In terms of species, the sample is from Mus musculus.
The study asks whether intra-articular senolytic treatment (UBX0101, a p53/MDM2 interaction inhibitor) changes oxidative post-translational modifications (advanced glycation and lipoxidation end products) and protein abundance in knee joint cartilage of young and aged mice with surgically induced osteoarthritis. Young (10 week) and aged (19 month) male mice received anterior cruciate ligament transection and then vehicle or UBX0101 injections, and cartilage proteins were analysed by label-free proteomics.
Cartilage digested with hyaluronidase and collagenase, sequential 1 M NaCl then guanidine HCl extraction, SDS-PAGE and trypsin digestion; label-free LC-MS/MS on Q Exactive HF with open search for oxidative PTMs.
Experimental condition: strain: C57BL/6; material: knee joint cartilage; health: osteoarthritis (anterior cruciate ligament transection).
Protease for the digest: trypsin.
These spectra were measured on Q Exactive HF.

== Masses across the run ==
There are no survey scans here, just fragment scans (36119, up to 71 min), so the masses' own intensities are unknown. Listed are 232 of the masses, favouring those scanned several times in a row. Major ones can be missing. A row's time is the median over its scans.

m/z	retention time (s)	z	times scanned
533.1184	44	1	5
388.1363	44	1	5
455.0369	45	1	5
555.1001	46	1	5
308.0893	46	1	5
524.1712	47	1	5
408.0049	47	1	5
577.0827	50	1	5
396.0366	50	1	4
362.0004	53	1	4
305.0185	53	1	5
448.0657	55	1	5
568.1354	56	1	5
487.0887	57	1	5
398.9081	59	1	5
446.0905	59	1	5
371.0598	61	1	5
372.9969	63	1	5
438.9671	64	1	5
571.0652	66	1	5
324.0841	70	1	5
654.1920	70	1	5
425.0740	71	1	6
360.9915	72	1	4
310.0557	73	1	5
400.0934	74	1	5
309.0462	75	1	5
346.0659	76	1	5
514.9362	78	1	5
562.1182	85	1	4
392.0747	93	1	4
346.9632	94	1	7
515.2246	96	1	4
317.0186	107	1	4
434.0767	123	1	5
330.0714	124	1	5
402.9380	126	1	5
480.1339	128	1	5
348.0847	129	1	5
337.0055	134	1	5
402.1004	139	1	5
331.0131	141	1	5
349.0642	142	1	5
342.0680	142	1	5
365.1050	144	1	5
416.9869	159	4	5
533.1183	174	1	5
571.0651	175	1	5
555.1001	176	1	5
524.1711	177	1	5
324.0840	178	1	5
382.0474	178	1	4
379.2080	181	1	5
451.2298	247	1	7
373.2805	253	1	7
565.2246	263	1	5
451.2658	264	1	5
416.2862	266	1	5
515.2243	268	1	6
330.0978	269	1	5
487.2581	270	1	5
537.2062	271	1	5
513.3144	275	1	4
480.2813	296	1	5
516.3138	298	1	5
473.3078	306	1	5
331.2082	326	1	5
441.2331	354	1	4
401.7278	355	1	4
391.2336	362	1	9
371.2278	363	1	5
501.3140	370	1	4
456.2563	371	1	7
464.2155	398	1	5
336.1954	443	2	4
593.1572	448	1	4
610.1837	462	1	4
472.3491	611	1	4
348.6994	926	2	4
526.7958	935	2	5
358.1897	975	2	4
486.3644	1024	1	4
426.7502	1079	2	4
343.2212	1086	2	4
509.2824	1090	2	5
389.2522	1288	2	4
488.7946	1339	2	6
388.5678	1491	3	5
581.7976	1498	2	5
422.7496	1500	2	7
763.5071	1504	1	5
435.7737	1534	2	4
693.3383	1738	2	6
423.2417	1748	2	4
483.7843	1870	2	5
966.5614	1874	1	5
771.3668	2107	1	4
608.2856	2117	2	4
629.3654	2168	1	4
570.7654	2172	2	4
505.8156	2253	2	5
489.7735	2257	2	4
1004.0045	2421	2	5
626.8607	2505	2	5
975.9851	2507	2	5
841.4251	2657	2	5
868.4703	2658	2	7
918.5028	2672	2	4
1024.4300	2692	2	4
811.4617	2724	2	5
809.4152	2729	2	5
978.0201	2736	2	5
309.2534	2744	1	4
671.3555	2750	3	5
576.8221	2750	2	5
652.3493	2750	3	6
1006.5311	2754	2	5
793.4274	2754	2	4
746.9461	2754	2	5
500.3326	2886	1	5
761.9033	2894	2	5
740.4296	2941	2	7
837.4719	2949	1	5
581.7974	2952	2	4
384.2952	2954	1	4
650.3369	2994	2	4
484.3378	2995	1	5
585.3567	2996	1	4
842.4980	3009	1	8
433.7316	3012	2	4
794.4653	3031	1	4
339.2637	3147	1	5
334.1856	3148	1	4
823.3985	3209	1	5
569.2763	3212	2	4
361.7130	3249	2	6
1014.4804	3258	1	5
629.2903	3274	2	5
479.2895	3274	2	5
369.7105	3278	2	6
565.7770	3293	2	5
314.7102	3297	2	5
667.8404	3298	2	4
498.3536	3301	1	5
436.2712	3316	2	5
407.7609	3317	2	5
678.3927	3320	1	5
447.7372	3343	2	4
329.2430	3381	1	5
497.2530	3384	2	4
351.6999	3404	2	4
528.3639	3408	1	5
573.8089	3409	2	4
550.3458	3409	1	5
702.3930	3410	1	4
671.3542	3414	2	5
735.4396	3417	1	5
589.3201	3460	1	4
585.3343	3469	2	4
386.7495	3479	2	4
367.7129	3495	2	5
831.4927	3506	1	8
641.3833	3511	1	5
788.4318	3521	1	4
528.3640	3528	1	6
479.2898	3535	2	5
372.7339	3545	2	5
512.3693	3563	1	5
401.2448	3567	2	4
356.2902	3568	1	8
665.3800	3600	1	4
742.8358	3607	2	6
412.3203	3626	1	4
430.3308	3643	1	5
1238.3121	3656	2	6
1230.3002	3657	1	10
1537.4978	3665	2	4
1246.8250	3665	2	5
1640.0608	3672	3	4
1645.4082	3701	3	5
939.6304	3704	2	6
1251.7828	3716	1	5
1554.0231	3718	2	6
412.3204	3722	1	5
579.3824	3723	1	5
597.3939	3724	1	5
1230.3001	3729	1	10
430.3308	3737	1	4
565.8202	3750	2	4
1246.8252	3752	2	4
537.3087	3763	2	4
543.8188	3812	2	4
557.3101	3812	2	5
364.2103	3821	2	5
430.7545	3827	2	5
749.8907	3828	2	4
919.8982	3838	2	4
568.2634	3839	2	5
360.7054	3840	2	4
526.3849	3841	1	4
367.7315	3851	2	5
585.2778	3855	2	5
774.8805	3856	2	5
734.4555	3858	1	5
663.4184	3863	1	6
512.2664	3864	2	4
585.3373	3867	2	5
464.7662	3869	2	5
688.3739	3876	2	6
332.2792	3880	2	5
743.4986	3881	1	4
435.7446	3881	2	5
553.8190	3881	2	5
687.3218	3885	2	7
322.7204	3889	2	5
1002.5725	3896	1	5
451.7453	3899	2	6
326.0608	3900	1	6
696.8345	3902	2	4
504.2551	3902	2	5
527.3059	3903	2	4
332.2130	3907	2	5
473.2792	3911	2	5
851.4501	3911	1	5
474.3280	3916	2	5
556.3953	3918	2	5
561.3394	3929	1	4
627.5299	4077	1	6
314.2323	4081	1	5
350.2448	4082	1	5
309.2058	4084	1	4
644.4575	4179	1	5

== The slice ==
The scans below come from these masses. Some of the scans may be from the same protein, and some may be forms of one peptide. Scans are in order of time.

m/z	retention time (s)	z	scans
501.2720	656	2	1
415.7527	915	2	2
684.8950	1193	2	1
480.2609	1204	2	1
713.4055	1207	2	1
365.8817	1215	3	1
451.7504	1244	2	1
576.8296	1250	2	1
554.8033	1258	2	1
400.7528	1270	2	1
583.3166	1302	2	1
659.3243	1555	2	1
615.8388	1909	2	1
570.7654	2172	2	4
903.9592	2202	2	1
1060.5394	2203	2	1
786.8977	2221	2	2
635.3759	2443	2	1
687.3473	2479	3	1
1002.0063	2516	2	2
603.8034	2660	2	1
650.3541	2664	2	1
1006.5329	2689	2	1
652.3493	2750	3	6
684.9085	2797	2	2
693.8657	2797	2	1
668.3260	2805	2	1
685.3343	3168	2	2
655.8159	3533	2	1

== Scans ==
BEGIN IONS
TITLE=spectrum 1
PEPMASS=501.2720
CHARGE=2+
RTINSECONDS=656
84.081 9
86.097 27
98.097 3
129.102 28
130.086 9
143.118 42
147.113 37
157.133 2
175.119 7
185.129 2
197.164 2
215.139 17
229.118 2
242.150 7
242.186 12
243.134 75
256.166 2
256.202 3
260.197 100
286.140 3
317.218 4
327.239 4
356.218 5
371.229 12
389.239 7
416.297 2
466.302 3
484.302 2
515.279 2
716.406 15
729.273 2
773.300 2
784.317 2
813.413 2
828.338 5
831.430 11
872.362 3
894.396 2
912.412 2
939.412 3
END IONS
First choice: [Carbamidomethyl]-LDGNEIKR, tentative, 50%
From: Fibromodulin (Fmod, P50608), if the peptide is right
Fragment ions:
175.12 y1
416.30 y3
716.41 y6
831.43 y7
286.14 b2
143.12 a1
371.23 EIK internal
84.08 K-17 immonium
86.10 L/I immonium

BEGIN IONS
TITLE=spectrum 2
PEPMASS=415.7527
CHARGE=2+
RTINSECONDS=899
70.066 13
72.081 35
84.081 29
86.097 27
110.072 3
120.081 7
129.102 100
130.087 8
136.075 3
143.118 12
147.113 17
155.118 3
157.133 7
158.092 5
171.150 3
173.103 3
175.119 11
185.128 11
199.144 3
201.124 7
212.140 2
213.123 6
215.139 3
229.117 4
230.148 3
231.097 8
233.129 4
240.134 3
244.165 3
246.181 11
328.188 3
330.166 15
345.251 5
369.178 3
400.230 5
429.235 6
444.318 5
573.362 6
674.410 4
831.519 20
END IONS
First choice: [Carbamidomethyl]-VTEVVVK, good, 90%
From: Clusterin (Clu, Q06890)
Fragment ions:
147.11 y1
246.18 y2
345.25 y3
444.32 y4
573.36 y5
674.41 y6
130.09 y1-17
240.13 b2-18
369.18 b3-18
129.10 a1
230.15 a2
171.15 VV-28 internal
199.14 VV internal
201.12 EV-28 internal
229.12 EV internal
231.10 TE internal
328.19 EVV internal
330.17 TEV internal
429.24 TEVV internal
72.08 V immonium
84.08 K-17 immonium

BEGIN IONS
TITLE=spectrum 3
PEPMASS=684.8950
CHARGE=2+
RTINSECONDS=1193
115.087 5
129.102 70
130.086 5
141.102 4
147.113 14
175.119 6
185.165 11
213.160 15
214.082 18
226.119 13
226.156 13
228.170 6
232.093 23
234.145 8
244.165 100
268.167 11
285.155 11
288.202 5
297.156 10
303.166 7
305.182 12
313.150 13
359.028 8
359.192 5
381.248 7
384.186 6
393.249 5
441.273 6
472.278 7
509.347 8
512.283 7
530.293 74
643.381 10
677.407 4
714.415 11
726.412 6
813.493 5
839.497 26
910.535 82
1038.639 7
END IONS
First choice: SGSVKPVALPQASK, firm, 99%
From: Cathepsin G (Ctsg, P28293)
Fragment ions:
147.11 y1
234.15 y2
305.18 y3
530.29 y5
643.38 y6
714.42 y7
910.54 y9
1038.64 y10
232.09 b3
726.41 b8
839.50 b9
129.10 y1-18
130.09 y1-17
512.28 y5-18
214.08 b3-18
313.15 b4-18
226.12 PQ internal
226.16 KP internal
228.17 VK internal
268.17 PVA internal
297.16 PQA internal
381.25 PVAL internal
384.19 PQAS internal

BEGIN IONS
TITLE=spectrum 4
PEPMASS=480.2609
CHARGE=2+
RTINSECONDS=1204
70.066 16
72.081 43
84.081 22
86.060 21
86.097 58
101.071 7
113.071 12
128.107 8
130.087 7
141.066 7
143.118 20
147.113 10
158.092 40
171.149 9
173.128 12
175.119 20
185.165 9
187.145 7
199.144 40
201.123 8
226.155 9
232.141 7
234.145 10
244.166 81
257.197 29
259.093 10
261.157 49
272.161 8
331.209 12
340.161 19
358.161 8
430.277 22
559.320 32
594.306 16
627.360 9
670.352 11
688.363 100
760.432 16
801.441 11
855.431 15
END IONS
First choice: [Carbamidomethyl]-TIEEVVGR, fair, 80%
From: Aldehyde dehydrogenase, mitochondrial (Aldh2, P47738), if the peptide is right
Fragment ions:
175.12 y1
232.14 y2
331.21 y3
430.28 y4
559.32 y5
688.36 y6
801.44 y7
272.16 b2
158.09 y1-17
670.35 y6-18
244.17 a2
171.15 VV-28 internal
199.14 VV internal
259.09 EE internal
358.16 EEV internal
72.08 V immonium
86.10 L/I immonium

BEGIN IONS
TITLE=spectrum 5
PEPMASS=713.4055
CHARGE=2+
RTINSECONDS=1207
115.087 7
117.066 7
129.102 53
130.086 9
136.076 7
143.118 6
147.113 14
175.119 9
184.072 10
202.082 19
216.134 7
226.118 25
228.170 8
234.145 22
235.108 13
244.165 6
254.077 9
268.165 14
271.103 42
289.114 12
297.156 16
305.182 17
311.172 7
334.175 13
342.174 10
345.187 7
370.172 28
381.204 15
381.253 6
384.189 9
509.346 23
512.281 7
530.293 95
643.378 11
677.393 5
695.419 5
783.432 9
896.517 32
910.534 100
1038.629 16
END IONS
Against scan 3, the neutral mass is about 57.02 Da heavier. Shared peaks include that scan's y1, y2, y3, y5, y6, y9 and y10. Shifted by that mass: scan 3's b3 to 289.11, b8 to 783.43, b9 to 896.52.
First choice: [Carbamidomethyl]-SGSVKPVALPQASK, fair, 75%
From: Cathepsin G (Ctsg, P28293), if the peptide is right
Fragment ions:
147.11 y1
234.15 y2
305.18 y3
530.29 y5
643.38 y6
910.53 y9
1038.63 y10
202.08 b2
289.11 b3
783.43 b8
896.52 b9
129.10 y1-18
130.09 y1-17
216.13 y2-18
512.28 y5-18
184.07 b2-18
271.10 b3-18
370.17 b4-18
117.07 a1
226.12 PQ internal
228.17 VK internal
268.17 PVA internal
297.16 PQA internal
384.19 PQAS internal

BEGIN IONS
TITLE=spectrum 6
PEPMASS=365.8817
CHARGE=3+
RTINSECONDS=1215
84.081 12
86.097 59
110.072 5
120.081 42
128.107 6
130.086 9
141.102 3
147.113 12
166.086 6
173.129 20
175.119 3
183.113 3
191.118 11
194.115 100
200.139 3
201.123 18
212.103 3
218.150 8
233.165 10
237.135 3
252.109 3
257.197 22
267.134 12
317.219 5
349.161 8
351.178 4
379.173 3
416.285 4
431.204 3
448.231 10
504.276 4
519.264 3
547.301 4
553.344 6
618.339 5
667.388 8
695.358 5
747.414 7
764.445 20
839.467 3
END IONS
First choice: IFAPNHVVAK, firm, 99%
From: Large ribosomal subunit protein eL20 (Rpl18a, P62717)
Fragment ions:
147.11 y1
218.15 y2
317.22 y3
416.29 y4
553.34 y5
667.39 y6
764.45 y7
130.09 y1-17
200.14 y2-18
201.12 y2-17
747.41 y7-17
233.17 a2
212.10 PN internal
237.14 HV internal
252.11 NH internal
349.16 PNH internal
351.18 NHV internal
448.23 PNHV internal
547.30 PNHVV internal
618.34 PNHVVA internal
84.08 K-17 immonium
86.10 L/I immonium
110.07 H immonium
120.08 F immonium

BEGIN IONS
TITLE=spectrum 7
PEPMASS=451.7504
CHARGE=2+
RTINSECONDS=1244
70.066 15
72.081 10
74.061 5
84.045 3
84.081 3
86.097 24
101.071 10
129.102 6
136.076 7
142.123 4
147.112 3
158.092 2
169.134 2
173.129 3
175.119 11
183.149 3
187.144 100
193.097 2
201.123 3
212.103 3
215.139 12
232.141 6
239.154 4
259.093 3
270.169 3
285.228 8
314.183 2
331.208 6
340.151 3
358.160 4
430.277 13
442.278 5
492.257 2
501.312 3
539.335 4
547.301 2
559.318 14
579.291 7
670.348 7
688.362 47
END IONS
First choice: TIEEVVGR, firm, 99%
From: Aldehyde dehydrogenase, mitochondrial (Aldh2, P47738)
Fragment ions:
175.12 y1
232.14 y2
331.21 y3
430.28 y4
559.32 y5
688.36 y6
215.14 b2
158.09 y1-17
314.18 y3-17
670.35 y6-18
74.06 a1
187.14 a2
259.09 EE internal
340.15 EEV-18 internal
358.16 EEV internal
72.08 V immonium
84.05 E-18 immonium
86.10 L/I immonium

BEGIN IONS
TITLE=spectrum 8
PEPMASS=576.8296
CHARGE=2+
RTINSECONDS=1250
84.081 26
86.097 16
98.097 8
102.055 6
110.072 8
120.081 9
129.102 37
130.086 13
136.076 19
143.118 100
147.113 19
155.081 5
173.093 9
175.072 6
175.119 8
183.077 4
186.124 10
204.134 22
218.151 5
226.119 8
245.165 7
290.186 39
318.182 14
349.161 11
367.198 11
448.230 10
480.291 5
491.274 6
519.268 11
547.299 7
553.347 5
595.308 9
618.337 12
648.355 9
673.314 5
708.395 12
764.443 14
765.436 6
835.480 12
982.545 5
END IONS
Against scan 6, the neutral mass is about 57.02 Da heavier. The peaks in common include that scan's y1, y2, y5 and y7.
First choice: [Carbamidomethyl]-IFAPNHVVAK, good, 85%
From: Large ribosomal subunit protein eL20 (Rpl18a, P62717)
Fragment ions:
147.11 y1
218.15 y2
553.35 y5
764.44 y7
835.48 y8
982.55 y9
318.18 b2
129.10 y1-18
130.09 y1-17
143.12 a1
290.19 a2
349.16 PNH internal
448.23 PNHV internal
547.30 PNHVV internal
618.34 PNHVVA internal
84.08 K-17 immonium
86.10 L/I immonium
110.07 H immonium
120.08 F immonium

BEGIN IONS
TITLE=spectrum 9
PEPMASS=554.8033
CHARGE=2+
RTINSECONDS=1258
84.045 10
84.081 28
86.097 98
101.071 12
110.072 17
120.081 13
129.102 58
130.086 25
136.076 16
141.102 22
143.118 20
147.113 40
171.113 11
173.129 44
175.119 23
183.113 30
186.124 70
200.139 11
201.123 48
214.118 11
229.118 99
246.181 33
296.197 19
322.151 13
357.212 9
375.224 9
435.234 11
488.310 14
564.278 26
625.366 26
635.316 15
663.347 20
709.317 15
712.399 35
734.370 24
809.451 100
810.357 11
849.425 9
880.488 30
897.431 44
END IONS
First choice: LDAPSHIEVK, firm, 99%
From: Tenascin (Tnc, Q80YX1)
Fragment ions:
147.11 y1
246.18 y2
375.22 y3
488.31 y4
625.37 y5
712.40 y6
809.45 y7
880.49 y8
229.12 b2
129.10 y1-18
130.09 y1-17
357.21 y3-18
201.12 a2
322.15 PSH internal
435.23 PSHI internal
564.28 PSHIE internal
663.35 PSHIEV internal
84.05 E-18 immonium
84.08 K-17 immonium
86.10 L/I immonium
110.07 H immonium

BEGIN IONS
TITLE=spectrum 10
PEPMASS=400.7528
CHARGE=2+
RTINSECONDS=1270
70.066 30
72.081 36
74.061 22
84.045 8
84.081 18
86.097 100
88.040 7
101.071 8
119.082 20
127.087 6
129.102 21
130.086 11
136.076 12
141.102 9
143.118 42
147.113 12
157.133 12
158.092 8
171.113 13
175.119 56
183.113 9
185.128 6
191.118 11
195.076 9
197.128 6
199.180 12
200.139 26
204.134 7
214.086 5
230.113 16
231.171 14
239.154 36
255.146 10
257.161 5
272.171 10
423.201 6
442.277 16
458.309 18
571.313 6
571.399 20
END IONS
First choice: unknown

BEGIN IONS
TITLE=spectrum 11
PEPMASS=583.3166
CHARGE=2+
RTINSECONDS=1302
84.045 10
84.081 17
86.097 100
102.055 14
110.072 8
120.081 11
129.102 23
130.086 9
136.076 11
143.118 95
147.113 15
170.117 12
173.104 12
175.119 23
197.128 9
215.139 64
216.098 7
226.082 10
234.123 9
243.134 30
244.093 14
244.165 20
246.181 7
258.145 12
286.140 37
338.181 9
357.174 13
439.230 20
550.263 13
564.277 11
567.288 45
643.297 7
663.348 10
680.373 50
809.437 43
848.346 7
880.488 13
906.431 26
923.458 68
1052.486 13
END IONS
First choice: [Carbamidomethyl]-LDAPSHIEVK, speculative, 35%
From: Tenascin (Tnc, Q80YX1), if the peptide is right
Fragment ions:
147.11 y1
246.18 y2
880.49 y8
286.14 b2
357.17 b3
129.10 y1-18
130.09 y1-17
143.12 a1
258.15 a2
338.18 SHI internal
564.28 PSHIE internal
663.35 PSHIEV internal
84.05 E-18 immonium
84.08 K-17 immonium
86.10 L/I immonium
102.06 E immonium
110.07 H immonium

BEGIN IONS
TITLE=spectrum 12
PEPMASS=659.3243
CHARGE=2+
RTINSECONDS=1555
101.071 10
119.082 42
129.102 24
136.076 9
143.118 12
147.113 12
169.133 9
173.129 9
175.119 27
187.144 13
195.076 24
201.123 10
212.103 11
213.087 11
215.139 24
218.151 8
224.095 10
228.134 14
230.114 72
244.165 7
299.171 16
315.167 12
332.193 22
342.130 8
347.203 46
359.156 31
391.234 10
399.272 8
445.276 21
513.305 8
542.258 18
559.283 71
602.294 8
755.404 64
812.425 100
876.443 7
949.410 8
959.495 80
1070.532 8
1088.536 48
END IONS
First choice: TQEFGPVPDTAR, firm, 99%
From: Aconitate hydratase, mitochondrial (Aco2, Q99KI0)
Fragment ions:
175.12 y1
347.20 y3
559.28 y5
755.40 y7
812.43 y8
959.50 y9
1088.54 y10
230.11 b2
359.16 b3
542.26 y5-17
1070.53 y10-18
212.10 b2-18
213.09 b2-17
342.13 b3-17
101.07 Q immonium

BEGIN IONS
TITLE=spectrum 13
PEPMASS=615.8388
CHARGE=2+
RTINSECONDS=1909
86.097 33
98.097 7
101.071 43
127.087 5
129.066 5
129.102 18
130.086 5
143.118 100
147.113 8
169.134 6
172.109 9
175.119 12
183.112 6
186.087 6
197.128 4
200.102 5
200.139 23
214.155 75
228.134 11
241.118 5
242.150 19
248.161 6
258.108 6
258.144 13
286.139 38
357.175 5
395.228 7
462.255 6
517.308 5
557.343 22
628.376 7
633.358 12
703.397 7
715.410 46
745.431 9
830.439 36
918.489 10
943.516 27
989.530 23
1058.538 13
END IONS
First choice: [Carbamidomethyl]-ALASQLQDSLK, fair, 70%
From: Vinculin (Vcl, Q64727), if the peptide is right
Fragment ions:
147.11 y1
462.26 y4
703.40 y6
918.49 y8
989.53 y9
129.07 b1
242.15 b2
129.10 y1-18
130.09 y1-17
101.07 a1
214.16 a2
357.18 LQD internal
86.10 L/I immonium

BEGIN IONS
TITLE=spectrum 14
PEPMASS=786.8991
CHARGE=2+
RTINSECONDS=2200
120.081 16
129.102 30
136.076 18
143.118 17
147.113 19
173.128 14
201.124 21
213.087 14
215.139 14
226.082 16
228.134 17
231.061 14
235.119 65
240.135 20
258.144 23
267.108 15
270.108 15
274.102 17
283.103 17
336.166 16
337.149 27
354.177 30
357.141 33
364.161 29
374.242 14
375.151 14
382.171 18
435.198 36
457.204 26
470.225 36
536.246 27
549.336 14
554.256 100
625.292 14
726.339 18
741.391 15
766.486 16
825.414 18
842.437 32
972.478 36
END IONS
First choice: ISGETIFVTAPHEAT, firm, 99%
From: Clathrin heavy chain 1 (Cltc, Q68FD5)
Fragment ions:
457.20 y4
554.26 y5
625.29 y6
726.34 y7
825.41 y8
972.48 y9
201.12 b2
258.14 b3
536.25 y5-18
240.14 b3-18
470.23 b5-18
173.13 a2
274.10 SGE internal
364.16 PHE internal
375.15 SGET internal
435.20 APHE internal
120.08 F immonium

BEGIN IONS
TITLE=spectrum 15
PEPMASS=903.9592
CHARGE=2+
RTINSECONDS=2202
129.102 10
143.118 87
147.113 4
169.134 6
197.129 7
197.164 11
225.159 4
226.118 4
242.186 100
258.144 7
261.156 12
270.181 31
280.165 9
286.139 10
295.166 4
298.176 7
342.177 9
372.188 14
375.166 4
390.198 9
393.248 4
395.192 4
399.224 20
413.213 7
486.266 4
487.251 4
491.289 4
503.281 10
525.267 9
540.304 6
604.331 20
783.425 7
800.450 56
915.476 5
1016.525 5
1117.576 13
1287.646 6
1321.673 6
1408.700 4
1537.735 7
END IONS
First choice: [Carbamidomethyl]-LVESGFTTDPVTIENK, fair, 70%
From: Immunoglobulin heavy constant mu (Ighm, P01872), if the peptide is right
Fragment ions:
147.11 y1
261.16 y2
390.20 y3
503.28 y4
604.33 y5
800.45 y7
915.48 y8
1016.53 y9
1117.58 y10
1321.67 y12
1408.70 y13
1537.74 y14
270.18 b2
399.22 b3
129.10 y1-18
372.19 y3-18
783.43 y7-17
525.27 b5-18
143.12 a1
242.19 a2
169.13 PV-28 internal
197.13 PV internal
280.17 PVT-18 internal
298.18 PVT internal
540.30 PVTIE internal

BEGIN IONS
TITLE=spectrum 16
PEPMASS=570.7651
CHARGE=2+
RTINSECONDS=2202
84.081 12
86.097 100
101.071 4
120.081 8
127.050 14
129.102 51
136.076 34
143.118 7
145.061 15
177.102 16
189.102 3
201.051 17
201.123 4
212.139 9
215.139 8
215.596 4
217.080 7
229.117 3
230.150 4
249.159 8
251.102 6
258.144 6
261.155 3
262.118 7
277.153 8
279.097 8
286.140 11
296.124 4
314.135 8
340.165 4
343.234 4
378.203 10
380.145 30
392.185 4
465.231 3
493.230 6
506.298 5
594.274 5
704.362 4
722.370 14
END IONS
First choice: no confident match

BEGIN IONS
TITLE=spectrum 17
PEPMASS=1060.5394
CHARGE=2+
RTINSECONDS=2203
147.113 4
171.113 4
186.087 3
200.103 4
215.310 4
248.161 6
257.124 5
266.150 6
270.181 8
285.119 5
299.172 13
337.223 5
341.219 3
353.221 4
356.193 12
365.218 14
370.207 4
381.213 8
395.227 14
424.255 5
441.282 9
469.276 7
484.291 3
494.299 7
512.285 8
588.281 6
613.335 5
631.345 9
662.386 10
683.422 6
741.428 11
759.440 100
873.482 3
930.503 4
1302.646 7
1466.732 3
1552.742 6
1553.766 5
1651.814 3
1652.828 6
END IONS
First choice: VAQGIVSYGSNNGNPPAVFTK, firm, 99%
From: Cathepsin G (Ctsg, P28293)
Fragment ions:
147.11 y1
248.16 y2
395.23 y3
494.30 y4
662.39 y6
759.44 y7
873.48 y8
930.50 y9
1302.65 y13
1552.74 y15
1651.81 y16
171.11 b2
299.17 b3
356.19 b4
469.28 b5
741.43 y7-18
441.28 a5
186.09 QG internal
200.10 AQ internal
257.12 AQG internal
266.15 PPA internal
270.18 GIV internal
365.22 PPAV internal
370.21 AQGI internal
512.29 PPAVF internal
613.34 PPAVFT internal
1652.83 y16 M+1

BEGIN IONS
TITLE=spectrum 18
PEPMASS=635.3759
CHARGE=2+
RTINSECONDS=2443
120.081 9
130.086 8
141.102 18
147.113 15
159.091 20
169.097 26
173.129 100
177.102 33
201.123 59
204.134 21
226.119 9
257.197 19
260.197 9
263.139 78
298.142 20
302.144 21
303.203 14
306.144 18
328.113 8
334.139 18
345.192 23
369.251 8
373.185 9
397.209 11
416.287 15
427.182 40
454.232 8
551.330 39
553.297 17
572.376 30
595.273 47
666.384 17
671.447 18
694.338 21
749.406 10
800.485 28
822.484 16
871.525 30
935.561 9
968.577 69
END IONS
First choice: SITPAEVGVLVGK, firm, 99%
From: Profilin-1 (Pfn1, P62962)
Fragment ions:
147.11 y1
204.13 y2
303.20 y3
416.29 y4
572.38 y6
671.45 y7
800.49 y8
871.53 y9
968.58 y10
201.12 b2
130.09 y1-17
173.13 a2
141.10 PA-28 internal
169.10 PA internal
298.14 PAE internal
369.25 VGVL internal
397.21 PAEV internal
454.23 PAEVG internal
553.30 PAEVGV internal

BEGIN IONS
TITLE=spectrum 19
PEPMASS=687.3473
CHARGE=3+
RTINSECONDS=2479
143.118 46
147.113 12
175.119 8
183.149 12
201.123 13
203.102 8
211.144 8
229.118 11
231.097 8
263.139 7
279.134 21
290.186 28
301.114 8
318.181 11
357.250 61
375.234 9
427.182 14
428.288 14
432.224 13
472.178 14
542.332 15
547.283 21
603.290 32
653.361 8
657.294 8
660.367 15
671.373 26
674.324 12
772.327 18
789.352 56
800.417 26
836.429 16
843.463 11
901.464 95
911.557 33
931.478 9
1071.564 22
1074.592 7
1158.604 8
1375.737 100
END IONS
First choice: [Carbamidomethyl]-IFNNGADLSGITEENAPLK, fair, 70%
From: Alpha-1-antitrypsin 1-2 (Serpina1b, P22599) (or a close relative), if the peptide is right
Fragment ions:
147.11 y1
357.25 y3
428.29 y4
542.33 y5
671.37 y6
800.42 y7
901.46 y8
1071.56 y10
1158.60 y11
318.18 b2
432.22 b3
603.29 b5
674.32 b6
789.35 b7
653.36 y6-18
657.29 b6-17
772.33 b7-17
143.12 a1
290.19 a2
183.15 PL-28 internal
201.12 LS internal
203.10 TE-28 internal
211.14 PL internal
229.12 DL internal
231.10 TE internal

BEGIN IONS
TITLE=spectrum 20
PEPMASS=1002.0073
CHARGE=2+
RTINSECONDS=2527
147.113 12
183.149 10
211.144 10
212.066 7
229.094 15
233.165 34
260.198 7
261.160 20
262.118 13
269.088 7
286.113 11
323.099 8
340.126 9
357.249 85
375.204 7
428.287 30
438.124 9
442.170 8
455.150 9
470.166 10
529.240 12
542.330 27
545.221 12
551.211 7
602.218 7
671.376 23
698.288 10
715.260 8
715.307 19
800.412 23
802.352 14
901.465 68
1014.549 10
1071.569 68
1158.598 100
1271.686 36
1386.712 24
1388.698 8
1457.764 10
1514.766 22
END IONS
First choice: IFNNGADLSGITEENAPLK, firm, 99%
From: Alpha-1-antitrypsin 1-2 (Serpina1b, P22599) (or a close relative)
Fragment ions:
147.11 y1
260.20 y2
357.25 y3
428.29 y4
542.33 y5
671.38 y6
800.41 y7
901.47 y8
1014.55 y9
1071.57 y10
1158.60 y11
1271.69 y12
1386.71 y13
1457.76 y14
1514.77 y15
261.16 b2
375.20 b3
529.24 b5-17
715.31 b7-17
233.17 a2
183.15 PL-28 internal
211.14 PL internal
229.09 NN internal
262.12 FN internal
286.11 NNG internal

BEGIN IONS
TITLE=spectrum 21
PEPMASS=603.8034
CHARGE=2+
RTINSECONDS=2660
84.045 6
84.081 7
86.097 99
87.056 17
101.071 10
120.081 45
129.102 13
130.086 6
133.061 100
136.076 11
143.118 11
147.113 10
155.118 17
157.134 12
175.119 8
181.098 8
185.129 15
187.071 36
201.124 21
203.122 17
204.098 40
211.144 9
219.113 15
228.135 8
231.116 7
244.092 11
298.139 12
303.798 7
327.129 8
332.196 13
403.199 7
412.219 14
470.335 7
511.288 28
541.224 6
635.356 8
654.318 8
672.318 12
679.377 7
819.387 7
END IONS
First choice: LDQDTVFALAN, fair, 80%
From: Alpha-1-antitrypsin 1-2 (Serpina1b, P22599) (or a close relative), if the peptide is right
Fragment ions:
133.06 y1
204.10 y2
672.32 b6
819.39 b7
187.07 y2-17
654.32 b6-18
201.12 a2
157.13 AL-28 internal
185.13 AL internal
219.11 FA internal
244.09 DQ internal
332.20 FAL internal
84.05 Q-17 immonium
86.10 L/I immonium
87.06 N immonium
101.07 Q immonium
120.08 F immonium

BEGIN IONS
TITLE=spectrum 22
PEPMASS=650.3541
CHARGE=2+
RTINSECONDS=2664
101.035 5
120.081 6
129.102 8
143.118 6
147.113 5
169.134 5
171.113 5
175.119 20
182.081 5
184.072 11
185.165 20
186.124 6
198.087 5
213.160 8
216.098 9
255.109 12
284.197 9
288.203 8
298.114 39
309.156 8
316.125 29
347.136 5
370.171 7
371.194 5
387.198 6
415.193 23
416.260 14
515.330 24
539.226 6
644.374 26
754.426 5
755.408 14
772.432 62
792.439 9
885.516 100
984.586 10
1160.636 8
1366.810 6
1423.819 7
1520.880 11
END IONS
First choice: [Carbamyl]-GTNVLQEVQLR, good, 90%
From: Cathepsin G (Ctsg, P28293)
Fragment ions:
175.12 y1
288.20 y2
416.26 y3
515.33 y4
644.37 y5
772.43 y6
885.52 y7
984.59 y8
101.04 b1
316.13 b3
415.19 b4
754.43 y6-18
755.41 y6-17
184.07 b2-18
298.11 b3-18
387.20 a4
185.17 VL-28 internal
198.09 TN-18 internal
213.16 VL internal
216.10 TN internal
371.19 LQE internal

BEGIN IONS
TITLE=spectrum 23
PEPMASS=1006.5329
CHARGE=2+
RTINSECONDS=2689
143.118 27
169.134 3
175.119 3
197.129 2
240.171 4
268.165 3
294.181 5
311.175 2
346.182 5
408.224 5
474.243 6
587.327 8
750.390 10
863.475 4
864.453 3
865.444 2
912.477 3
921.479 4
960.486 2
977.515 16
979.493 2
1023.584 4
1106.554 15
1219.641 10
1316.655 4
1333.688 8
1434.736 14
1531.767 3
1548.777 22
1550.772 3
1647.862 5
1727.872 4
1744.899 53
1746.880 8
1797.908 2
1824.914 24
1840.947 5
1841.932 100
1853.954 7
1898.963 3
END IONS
First choice: [Carbamidomethyl]-IPPVNTNLENLYLQGNR, fair, 70%
From: Fibromodulin (Fmod, P50608), if the peptide is right
Fragment ions:
175.12 y1
346.18 y3
474.24 y4
587.33 y5
750.39 y6
863.48 y7
977.52 y8
1106.55 y9
1219.64 y10
1333.69 y11
1434.74 y12
1548.78 y13
1647.86 y14
1744.90 y15
921.48 y16(2+)
268.17 b2
960.49 y8-17
1316.66 y11-17
1531.77 y13-17
1727.87 y15-17
1824.91 y16-17
912.48 y16-18(2+)
143.12 a1
240.17 a2
169.13 PV-28 internal
197.13 PV internal
294.18 PPV internal
408.22 PPVN internal

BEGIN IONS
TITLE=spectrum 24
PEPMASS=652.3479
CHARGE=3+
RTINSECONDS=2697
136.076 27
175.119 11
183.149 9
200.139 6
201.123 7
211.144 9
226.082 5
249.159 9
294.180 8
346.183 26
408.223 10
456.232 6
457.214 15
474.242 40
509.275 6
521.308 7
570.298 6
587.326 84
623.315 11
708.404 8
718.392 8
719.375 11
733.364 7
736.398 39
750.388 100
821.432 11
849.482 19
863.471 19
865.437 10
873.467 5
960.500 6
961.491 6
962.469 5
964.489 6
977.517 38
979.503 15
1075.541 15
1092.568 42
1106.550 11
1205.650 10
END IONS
First choice: IPPVNTNLENLYLQGNR, firm, 98%
From: Fibromodulin (Fmod, P50608)
Fragment ions:
175.12 y1
346.18 y3
474.24 y4
587.33 y5
750.39 y6
863.47 y7
977.52 y8
1106.55 y9
211.14 b2
521.31 b5
736.40 b7
849.48 b8
1092.57 b10
1205.65 b11
456.23 y4-18
457.21 y4-17
570.30 y5-17
733.36 y6-17
718.39 b7-18
719.38 b7-17
961.49 b9-17
1075.54 b10-17
183.15 a2
708.40 a7
294.18 PPV internal
408.22 PPVN internal
509.28 PPVNT internal
623.32 PPVNTN internal
136.08 Y immonium

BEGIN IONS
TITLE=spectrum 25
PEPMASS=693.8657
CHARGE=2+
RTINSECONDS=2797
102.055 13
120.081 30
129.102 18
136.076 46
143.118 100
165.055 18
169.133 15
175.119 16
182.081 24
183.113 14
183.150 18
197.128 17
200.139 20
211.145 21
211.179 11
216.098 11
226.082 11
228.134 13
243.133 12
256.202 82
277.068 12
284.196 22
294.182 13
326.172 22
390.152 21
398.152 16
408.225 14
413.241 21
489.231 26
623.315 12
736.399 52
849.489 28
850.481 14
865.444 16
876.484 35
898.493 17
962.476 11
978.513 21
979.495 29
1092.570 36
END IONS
Compared with scan 24, the neutral mass is about 568.31 Da lighter. Recurring here: scan 24's b2, b7, b8 and b10. Moved by the same mass: that scan's y6 to 182.08 (y1 here).
First choice: IPPVNTNLENLY, firm, 99%
From: Fibromodulin (Fmod, P50608)
Fragment ions:
182.08 y1
211.15 b2
736.40 b7
849.49 b8
1092.57 b10
183.15 a2
294.18 PPV internal
408.23 PPVN internal
623.32 PPVNTN internal
102.06 E immonium
136.08 Y immonium

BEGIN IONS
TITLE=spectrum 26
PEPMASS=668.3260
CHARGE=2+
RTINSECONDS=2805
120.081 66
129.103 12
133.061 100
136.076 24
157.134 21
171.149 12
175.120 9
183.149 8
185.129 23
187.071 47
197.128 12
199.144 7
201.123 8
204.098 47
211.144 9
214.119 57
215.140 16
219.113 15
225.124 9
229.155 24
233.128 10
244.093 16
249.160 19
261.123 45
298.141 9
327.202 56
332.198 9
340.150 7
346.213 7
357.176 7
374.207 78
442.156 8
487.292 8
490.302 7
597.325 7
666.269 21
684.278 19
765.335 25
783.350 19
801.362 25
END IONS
First choice: ELDQDTVFALAN, good, 85%
From: Alpha-1-antitrypsin 1-2 (Serpina1b, P22599)
Fragment ions:
133.06 y1
204.10 y2
801.36 b7
187.07 y2-17
225.12 b2-18
340.15 b3-18
684.28 b6-18
783.35 b7-18
215.14 a2
332.20 FAL internal
357.18 LDQ internal
120.08 F immonium

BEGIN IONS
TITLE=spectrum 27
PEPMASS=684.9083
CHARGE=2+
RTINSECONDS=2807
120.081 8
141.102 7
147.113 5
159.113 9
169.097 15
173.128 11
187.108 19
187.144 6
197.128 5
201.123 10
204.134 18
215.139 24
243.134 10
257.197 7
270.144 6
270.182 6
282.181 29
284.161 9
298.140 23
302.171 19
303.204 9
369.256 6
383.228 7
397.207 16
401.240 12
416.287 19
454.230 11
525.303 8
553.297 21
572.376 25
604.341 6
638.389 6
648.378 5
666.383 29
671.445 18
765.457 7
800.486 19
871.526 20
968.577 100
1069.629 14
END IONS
Relative to scan 18, the neutral mass is about 99.06 Da heavier. The peaks in common include that scan's y2, y3, y4, y6, y7, y8, y9 and y10.
First choice: VSITPAEVGVLVGK, firm, 99%
From: Profilin-1 (Pfn1, P62962)
Fragment ions:
147.11 y1
204.13 y2
303.20 y3
416.29 y4
572.38 y6
671.45 y7
800.49 y8
871.53 y9
968.58 y10
1069.63 y11
187.11 b2
401.24 b4
169.10 b2-18
282.18 b3-18
383.23 b4-18
159.11 a2
173.13 SI-28 internal
187.14 IT-28 internal
197.13 IT-18 internal
201.12 SI internal
215.14 IT internal
270.14 TPA internal
270.18 GVL internal
284.16 SIT-18 internal
298.14 PAE internal
302.17 SIT internal
397.21 PAEV internal
454.23 PAEVG internal
553.30 PAEVGV internal

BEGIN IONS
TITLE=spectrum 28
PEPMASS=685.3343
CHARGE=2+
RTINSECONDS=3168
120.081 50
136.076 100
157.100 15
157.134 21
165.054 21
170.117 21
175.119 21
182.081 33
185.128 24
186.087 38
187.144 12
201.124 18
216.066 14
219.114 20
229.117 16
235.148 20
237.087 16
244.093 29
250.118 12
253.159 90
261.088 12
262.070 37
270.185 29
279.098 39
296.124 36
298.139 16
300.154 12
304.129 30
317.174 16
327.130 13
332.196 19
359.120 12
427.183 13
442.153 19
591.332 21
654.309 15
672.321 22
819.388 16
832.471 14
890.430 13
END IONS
First choice: LDQDTVFALANY, firm, 99%
From: Alpha-1-antitrypsin 1-2 (Serpina1b, P22599) (or a close relative)
Fragment ions:
182.08 y1
296.12 y2
229.12 b2
672.32 b6
819.39 b7
890.43 b8
279.10 y2-17
654.31 b6-18
201.12 a2
332.20 FAL internal
359.12 DQD internal
120.08 F immonium
136.08 Y immonium

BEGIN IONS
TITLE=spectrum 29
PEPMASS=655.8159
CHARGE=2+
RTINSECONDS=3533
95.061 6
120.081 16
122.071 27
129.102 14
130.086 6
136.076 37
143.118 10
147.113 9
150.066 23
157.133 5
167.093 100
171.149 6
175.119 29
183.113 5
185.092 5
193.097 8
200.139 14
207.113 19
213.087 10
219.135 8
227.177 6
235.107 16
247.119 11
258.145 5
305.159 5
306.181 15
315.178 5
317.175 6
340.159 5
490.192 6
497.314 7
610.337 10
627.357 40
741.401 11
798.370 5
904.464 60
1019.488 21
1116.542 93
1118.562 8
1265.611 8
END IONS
First choice: [Carbamidomethyl]-HPDYNPQNIR, fair, 80%; alternatively H[Carbamidomethyl]PDYNPQNIR, speculative, 10%
From: Cathepsin G (Ctsg, P28293)
Fragment ions, assuming the first:
175.12 y1
627.36 y5
741.40 y6
904.46 y7
1019.49 y8
1116.54 y9
167.09 a1
185.09 PD-28 internal
213.09 PD internal
340.16 NPQ internal
490.19 PDYN internal
136.08 Y immonium

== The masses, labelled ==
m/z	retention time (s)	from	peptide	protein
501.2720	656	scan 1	[Carbamidomethyl]-LDGNEIKR (uncertain)	Fmod, if the peptide is right
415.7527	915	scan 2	[Carbamidomethyl]-VTEVVVK	Clu
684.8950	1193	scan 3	SGSVKPVALPQASK	Ctsg
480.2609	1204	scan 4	[Carbamidomethyl]-TIEEVVGR (uncertain)	Aldh2, if the peptide is right
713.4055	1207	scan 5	[Carbamidomethyl]-SGSVKPVALPQASK (uncertain)	Ctsg, if the peptide is right
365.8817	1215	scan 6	IFAPNHVVAK	Rpl18a
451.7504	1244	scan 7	TIEEVVGR	Aldh2
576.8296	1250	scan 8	[Carbamidomethyl]-IFAPNHVVAK	Rpl18a
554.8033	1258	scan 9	LDAPSHIEVK	Tnc
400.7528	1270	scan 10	unknown	-
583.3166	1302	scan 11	[Carbamidomethyl]-LDAPSHIEVK (only a guess)	Tnc, if the peptide is right
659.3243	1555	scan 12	TQEFGPVPDTAR	Aco2
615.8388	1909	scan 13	[Carbamidomethyl]-ALASQLQDSLK (uncertain)	Vcl, if the peptide is right
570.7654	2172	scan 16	unknown	-
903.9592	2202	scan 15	[Carbamidomethyl]-LVESGFTTDPVTIENK (uncertain)	Ighm, if the peptide is right
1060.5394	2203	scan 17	VAQGIVSYGSNNGNPPAVFTK	Ctsg
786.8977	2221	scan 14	ISGETIFVTAPHEAT	Cltc
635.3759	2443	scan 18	SITPAEVGVLVGK	Pfn1
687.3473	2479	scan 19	[Carbamidomethyl]-IFNNGADLSGITEENAPLK (uncertain)	Serpina1b (or a close relative), if the peptide is right
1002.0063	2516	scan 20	IFNNGADLSGITEENAPLK	Serpina1b (or a close relative)
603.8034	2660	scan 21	LDQDTVFALAN (uncertain)	Serpina1b (or a close relative), if the peptide is right
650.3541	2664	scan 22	[Carbamyl]-GTNVLQEVQLR	Ctsg
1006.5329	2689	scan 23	[Carbamidomethyl]-IPPVNTNLENLYLQGNR (uncertain)	Fmod, if the peptide is right
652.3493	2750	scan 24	IPPVNTNLENLYLQGNR	Fmod
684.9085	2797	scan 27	VSITPAEVGVLVGK	Pfn1
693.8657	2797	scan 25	IPPVNTNLENLY	Fmod
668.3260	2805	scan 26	ELDQDTVFALAN	Serpina1b
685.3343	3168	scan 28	LDQDTVFALANY	Serpina1b (or a close relative)
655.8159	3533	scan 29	[Carbamidomethyl]-HPDYNPQNIR (site uncertain)	Ctsg

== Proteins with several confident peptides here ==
- Scans 3, 17, 22 and 29: 4 peptides of Cathepsin G (Ctsg, P28293). These scans cover residues 97-106, 121-134, 155-165 and 210-230 of its 261 residues. Scan 5 may belong here too.
- Scans 18 and 27: 2 peptides of Profilin-1 (Pfn1, P62962). These scans cover residues 41-54 of its 140 residues.
- Scans 20, 26 and 28: 3 peptides of Alpha-1-antitrypsin 1-2 (Serpina1b, P22599). These scans cover residues 193-205 and 329-347 of its 413 residues. 2 of the peptides could also come from a close relative. Scans 19 and 21 may belong here too.
- Scans 24 and 25: 2 peptides of Fibromodulin (Fmod, P50608). These scans cover residues 308-324 of its 376 residues. Scans 1 and 23 may belong here too.